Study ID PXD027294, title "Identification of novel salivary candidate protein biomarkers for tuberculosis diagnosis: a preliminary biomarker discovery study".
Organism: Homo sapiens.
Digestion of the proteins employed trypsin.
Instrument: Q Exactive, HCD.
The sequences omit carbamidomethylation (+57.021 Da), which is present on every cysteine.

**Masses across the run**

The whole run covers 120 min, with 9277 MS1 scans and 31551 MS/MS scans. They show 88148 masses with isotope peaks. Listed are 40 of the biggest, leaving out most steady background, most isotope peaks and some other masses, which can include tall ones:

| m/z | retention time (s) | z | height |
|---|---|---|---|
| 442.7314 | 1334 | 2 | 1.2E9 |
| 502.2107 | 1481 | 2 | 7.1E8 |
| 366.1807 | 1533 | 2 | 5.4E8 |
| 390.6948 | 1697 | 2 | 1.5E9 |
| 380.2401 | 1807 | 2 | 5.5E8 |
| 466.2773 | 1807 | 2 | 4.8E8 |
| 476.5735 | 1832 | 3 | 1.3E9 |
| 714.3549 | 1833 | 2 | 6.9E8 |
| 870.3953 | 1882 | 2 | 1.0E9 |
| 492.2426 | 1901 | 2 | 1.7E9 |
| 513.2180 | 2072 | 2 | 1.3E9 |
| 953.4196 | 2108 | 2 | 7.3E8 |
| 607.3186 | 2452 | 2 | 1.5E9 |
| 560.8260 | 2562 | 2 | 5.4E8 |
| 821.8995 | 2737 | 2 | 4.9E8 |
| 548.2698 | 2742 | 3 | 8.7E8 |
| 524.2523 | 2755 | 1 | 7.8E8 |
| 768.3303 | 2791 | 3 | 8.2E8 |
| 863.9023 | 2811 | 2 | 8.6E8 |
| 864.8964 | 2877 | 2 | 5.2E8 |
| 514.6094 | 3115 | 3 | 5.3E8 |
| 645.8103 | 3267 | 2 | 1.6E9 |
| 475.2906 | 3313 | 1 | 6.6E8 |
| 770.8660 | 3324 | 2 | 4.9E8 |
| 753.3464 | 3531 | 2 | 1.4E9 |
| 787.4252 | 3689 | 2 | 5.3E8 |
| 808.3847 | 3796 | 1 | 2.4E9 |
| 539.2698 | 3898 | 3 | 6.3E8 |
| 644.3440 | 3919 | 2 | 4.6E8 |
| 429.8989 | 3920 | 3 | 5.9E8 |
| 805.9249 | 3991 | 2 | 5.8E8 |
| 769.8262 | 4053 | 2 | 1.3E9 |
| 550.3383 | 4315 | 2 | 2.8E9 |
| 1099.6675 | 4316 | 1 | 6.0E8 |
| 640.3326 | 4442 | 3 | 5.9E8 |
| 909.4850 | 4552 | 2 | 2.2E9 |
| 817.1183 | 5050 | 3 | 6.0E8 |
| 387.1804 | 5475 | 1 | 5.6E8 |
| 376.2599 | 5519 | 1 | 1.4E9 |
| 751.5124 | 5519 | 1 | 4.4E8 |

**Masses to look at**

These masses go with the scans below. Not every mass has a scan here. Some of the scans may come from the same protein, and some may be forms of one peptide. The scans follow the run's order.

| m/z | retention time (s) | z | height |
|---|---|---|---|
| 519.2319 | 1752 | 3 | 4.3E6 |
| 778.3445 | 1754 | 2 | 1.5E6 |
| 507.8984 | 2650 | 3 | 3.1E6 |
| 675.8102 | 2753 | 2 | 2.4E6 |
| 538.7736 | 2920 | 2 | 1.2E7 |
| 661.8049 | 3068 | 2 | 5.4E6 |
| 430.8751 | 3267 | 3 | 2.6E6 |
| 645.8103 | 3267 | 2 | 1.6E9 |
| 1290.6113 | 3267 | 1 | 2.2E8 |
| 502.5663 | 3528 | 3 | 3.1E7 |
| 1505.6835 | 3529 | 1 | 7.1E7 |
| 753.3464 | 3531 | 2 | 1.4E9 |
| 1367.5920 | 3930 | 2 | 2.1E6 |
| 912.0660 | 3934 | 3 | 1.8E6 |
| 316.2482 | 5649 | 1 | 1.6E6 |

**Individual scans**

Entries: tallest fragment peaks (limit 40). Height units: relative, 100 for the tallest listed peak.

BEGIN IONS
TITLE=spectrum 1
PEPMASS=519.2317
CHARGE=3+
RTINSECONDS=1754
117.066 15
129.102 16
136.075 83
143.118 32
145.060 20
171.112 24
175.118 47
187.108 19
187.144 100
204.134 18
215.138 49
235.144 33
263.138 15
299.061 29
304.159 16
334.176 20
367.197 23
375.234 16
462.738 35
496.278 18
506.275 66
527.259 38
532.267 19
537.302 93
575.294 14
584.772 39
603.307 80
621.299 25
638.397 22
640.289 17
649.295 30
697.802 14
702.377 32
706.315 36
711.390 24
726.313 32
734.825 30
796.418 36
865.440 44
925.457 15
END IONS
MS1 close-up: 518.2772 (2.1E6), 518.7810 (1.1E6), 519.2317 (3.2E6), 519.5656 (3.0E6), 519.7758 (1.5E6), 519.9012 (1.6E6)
Peaks accounted for: y4 506.275 | y1 175.118 | y9 2+ 584.772 | y8 2+ 527.259 | y11 2+ 706.315 | y7 2+ 462.738 | y12-NH3 2+ 726.313 | y10 2+ 649.295 | y12 2+ 734.825 | y5 621.299 | b2 145.060 | y10-H2O 2+ 640.289 | y3 375.234 | a2 117.066 | y11-NH3 2+ 697.802
Candidates, best first: {"SGNEDEFRN(deam)MVTR": "98%"}
From: Alpha-amylase 1A (AMY1A, P0DUB6) (or a close relative)

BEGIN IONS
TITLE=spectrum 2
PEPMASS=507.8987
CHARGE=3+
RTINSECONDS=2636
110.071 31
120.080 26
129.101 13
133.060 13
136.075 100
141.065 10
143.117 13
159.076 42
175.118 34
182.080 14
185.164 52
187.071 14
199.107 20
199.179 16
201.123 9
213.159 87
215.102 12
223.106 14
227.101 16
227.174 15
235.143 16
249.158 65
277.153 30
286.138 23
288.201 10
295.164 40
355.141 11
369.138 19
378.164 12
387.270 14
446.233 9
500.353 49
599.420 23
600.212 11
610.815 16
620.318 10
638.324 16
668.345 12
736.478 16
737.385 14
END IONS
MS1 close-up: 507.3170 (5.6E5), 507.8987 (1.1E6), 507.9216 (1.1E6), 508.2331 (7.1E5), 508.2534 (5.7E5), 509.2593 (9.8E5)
Peaks accounted for: no assignments
Candidates, best first: unidentified

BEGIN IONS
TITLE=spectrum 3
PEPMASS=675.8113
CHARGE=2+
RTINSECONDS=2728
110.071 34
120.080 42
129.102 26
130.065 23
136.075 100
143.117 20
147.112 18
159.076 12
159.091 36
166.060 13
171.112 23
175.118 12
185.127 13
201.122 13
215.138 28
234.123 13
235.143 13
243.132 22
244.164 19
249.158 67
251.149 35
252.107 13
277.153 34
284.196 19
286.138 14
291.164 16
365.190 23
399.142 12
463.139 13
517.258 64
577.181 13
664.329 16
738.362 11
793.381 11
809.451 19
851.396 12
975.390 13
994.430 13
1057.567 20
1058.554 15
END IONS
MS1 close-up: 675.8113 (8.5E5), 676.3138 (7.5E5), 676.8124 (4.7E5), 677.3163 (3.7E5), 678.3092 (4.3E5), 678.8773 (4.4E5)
Peaks accounted for: imm(Y) 136.075 | a2 249.158 | b2 277.153 | imm(H) 110.071 | internal INH 365.190 | internal AVI 284.196 | internal VDA 286.138 | y8 975.390 | y4 577.181 | y3 463.139 | y3-CH4SO 399.142
Candidates, best first: {"IYVDAVINHM(ox)C": "55%"}
From: Alpha-amylase 1A (AMY1A, P0DUB6) (or a close relative), if the peptide is right

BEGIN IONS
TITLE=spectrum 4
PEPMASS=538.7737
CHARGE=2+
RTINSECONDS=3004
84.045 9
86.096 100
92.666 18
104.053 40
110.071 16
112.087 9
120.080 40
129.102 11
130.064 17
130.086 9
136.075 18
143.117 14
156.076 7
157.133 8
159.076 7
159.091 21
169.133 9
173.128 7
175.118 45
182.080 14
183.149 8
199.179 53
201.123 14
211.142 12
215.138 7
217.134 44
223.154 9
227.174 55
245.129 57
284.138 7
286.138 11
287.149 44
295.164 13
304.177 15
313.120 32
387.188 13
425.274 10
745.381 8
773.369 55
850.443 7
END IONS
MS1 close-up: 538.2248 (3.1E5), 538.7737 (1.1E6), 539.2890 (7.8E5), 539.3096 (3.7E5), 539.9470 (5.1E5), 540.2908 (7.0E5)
Peaks accounted for: no assignments
Candidates, best first: none found

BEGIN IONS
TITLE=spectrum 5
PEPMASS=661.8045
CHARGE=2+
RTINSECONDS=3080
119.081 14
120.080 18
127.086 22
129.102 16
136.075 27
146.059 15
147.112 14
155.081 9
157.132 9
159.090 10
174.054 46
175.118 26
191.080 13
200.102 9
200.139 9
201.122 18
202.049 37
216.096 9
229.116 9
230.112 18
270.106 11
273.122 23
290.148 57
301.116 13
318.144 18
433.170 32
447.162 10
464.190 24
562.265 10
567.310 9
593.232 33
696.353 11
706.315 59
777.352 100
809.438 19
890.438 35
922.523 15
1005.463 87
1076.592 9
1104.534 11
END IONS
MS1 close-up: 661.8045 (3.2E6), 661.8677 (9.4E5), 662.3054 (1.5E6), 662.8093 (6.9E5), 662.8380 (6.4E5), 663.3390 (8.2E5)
Peaks accounted for: y6 777.352 | y8 1005.463 | y5 706.315 | a2 290.148 | y7 890.438 | y4 593.232 | b3 433.170 | y1 175.118 | y3 464.190 | b2 318.144 | internal DI-CO 201.122 | a1 191.080 | y9 1104.534 | imm(W) 159.090 | y3-NH3 447.162 | internal DI 229.116
Candidates, best first: {"W(diox)VDIALECER": "90%"}
From: Alpha-amylase 1A (AMY1A, P0DUB6) (or a close relative)

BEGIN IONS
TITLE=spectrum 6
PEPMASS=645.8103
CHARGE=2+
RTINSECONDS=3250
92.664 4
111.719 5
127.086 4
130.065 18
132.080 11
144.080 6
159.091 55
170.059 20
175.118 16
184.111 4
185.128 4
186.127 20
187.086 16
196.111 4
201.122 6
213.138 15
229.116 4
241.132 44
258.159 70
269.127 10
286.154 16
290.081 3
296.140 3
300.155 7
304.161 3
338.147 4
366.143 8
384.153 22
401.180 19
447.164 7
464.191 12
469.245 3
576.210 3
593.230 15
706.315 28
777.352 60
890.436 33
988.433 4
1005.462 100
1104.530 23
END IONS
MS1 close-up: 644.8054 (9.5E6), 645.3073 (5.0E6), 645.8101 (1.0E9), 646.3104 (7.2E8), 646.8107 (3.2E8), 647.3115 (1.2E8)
Compared with scan 5, this peptide measures about 31.99 Da lighter. Shared peaks include scan 5's y1, y3, y4, y5, y6, y7, y8 and y9. Shifted by that mass: that scan's b2 to 286.154, b3 to 401.180.
Peaks accounted for: y8 1005.462 | a2 258.159 | y6 777.352 | imm(W) 159.091 | y7 890.436 | y5 706.315 | y9 1104.530 | b3 401.180 | y1 175.118 | b2 286.154 | y4 593.230 | y3 464.191 | internal DIA 300.155 | y3-NH3 447.164 | internal DI-CO 201.122 | y8-NH3 988.433 | internal DI 229.116 | internal IA 185.128 | internal EC 290.081 | y2 304.161 | y4-NH3 576.210
Candidates, best first: {"WVDIALECER": "99%"}
From: Alpha-amylase 1A (AMY1A, P0DUB6) (or a close relative)

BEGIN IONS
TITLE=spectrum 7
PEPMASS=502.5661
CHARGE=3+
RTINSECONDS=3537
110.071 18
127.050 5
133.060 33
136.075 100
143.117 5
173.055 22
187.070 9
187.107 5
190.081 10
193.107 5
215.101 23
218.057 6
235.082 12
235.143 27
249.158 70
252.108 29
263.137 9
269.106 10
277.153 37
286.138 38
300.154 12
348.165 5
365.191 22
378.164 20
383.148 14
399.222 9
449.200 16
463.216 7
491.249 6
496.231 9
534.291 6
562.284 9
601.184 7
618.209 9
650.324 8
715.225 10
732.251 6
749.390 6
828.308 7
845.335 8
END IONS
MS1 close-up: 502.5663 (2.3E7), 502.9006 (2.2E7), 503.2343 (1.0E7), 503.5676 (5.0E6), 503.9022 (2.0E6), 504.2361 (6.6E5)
Peaks accounted for: imm(Y) 136.075 | a2 249.158 | internal VDA 286.138 | b2 277.153 | y1 133.060 | internal NH 252.108 | internal YV-CO 235.143 | internal VD 215.101 | internal INH 365.191 | y2-NH3 173.055 | internal YVD 378.164 | imm(H) 110.071 | internal YVDA 449.200 | internal NHM 383.148 | internal HM 269.106 | y6-NH3 715.225 | y2 190.081 | internal YV 263.137 | y5 618.209 | internal DAVI 399.222 | internal DA 187.070 | internal INHM 496.231 | b5 562.284 | y7 845.335 | y7-NH3 828.308 | y5-NH3 601.184 | y6 732.251 | a5 534.291 | internal CG 218.057 | b4 491.249 | internal VD-CO 187.107
Candidates, best first: {"IYVDAVINHMCGN": "99%"}
From: Alpha-amylase 1A (AMY1A, P0DUB6) (or a close relative)

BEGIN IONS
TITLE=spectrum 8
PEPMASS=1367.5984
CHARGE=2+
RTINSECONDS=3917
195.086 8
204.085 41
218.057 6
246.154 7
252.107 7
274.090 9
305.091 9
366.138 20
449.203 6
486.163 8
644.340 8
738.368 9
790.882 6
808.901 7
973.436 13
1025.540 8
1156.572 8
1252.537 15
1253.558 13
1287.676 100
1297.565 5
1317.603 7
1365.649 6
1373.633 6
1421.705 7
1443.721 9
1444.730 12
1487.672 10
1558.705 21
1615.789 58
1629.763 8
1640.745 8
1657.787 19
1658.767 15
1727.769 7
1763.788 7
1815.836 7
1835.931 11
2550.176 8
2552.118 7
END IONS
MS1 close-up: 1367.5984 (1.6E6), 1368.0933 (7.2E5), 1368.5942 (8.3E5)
Peaks accounted for: b14 1558.705 | b15 1657.787 | b13 1487.672 | b9 1025.540 | b10 1156.572 | y4 486.163 | b15-NH3 1640.745 | b16-NH3 1727.769 | b17 1815.836 | b12 1373.633
Candidates, best first: {"IYVDAVINHMCGNAVSAGTSSTCGSY": "90%"}
From: Alpha-amylase 1A (AMY1A, P0DUB6) (or a close relative)

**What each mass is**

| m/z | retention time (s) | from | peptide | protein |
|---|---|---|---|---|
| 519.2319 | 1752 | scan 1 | SGNEDEFRN(deam)MVTR | AMY1A (or a close relative) |
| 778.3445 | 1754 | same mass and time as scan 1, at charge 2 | SGNEDEFRN(deam)MVTR | AMY1A (or a close relative) |
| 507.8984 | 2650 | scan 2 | unknown | - |
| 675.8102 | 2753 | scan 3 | IYVDAVINHM(ox)C (uncertain) | AMY1A (or a close relative), if the peptide is right |
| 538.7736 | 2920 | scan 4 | unknown | - |
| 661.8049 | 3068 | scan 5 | W(diox)VDIALECER | AMY1A (or a close relative) |
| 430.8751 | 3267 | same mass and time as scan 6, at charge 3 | WVDIALECER | AMY1A (or a close relative) |
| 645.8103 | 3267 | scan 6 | WVDIALECER | AMY1A (or a close relative) |
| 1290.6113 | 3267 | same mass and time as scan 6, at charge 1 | WVDIALECER | AMY1A (or a close relative) |
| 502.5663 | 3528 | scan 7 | IYVDAVINHMCGN | AMY1A (or a close relative) |
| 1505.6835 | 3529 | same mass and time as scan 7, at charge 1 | IYVDAVINHMCGN | AMY1A (or a close relative) |
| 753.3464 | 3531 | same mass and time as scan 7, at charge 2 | IYVDAVINHMCGN | AMY1A (or a close relative) |
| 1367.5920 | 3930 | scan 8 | IYVDAVINHMCGNAVSAGTSSTCGSY | AMY1A (or a close relative) |
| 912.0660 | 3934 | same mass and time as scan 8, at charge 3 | IYVDAVINHMCGNAVSAGTSSTCGSY | AMY1A (or a close relative) |
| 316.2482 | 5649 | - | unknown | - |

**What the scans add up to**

- Scans 1, 5, 6, 7 and 8: 4 peptides of Alpha-amylase 1A (AMY1A, P0DUB6). These scans cover residues 36-45, 88-100 and 108-133 of its 511 residues. Each could also come from a close relative. Scan 3 may belong here too.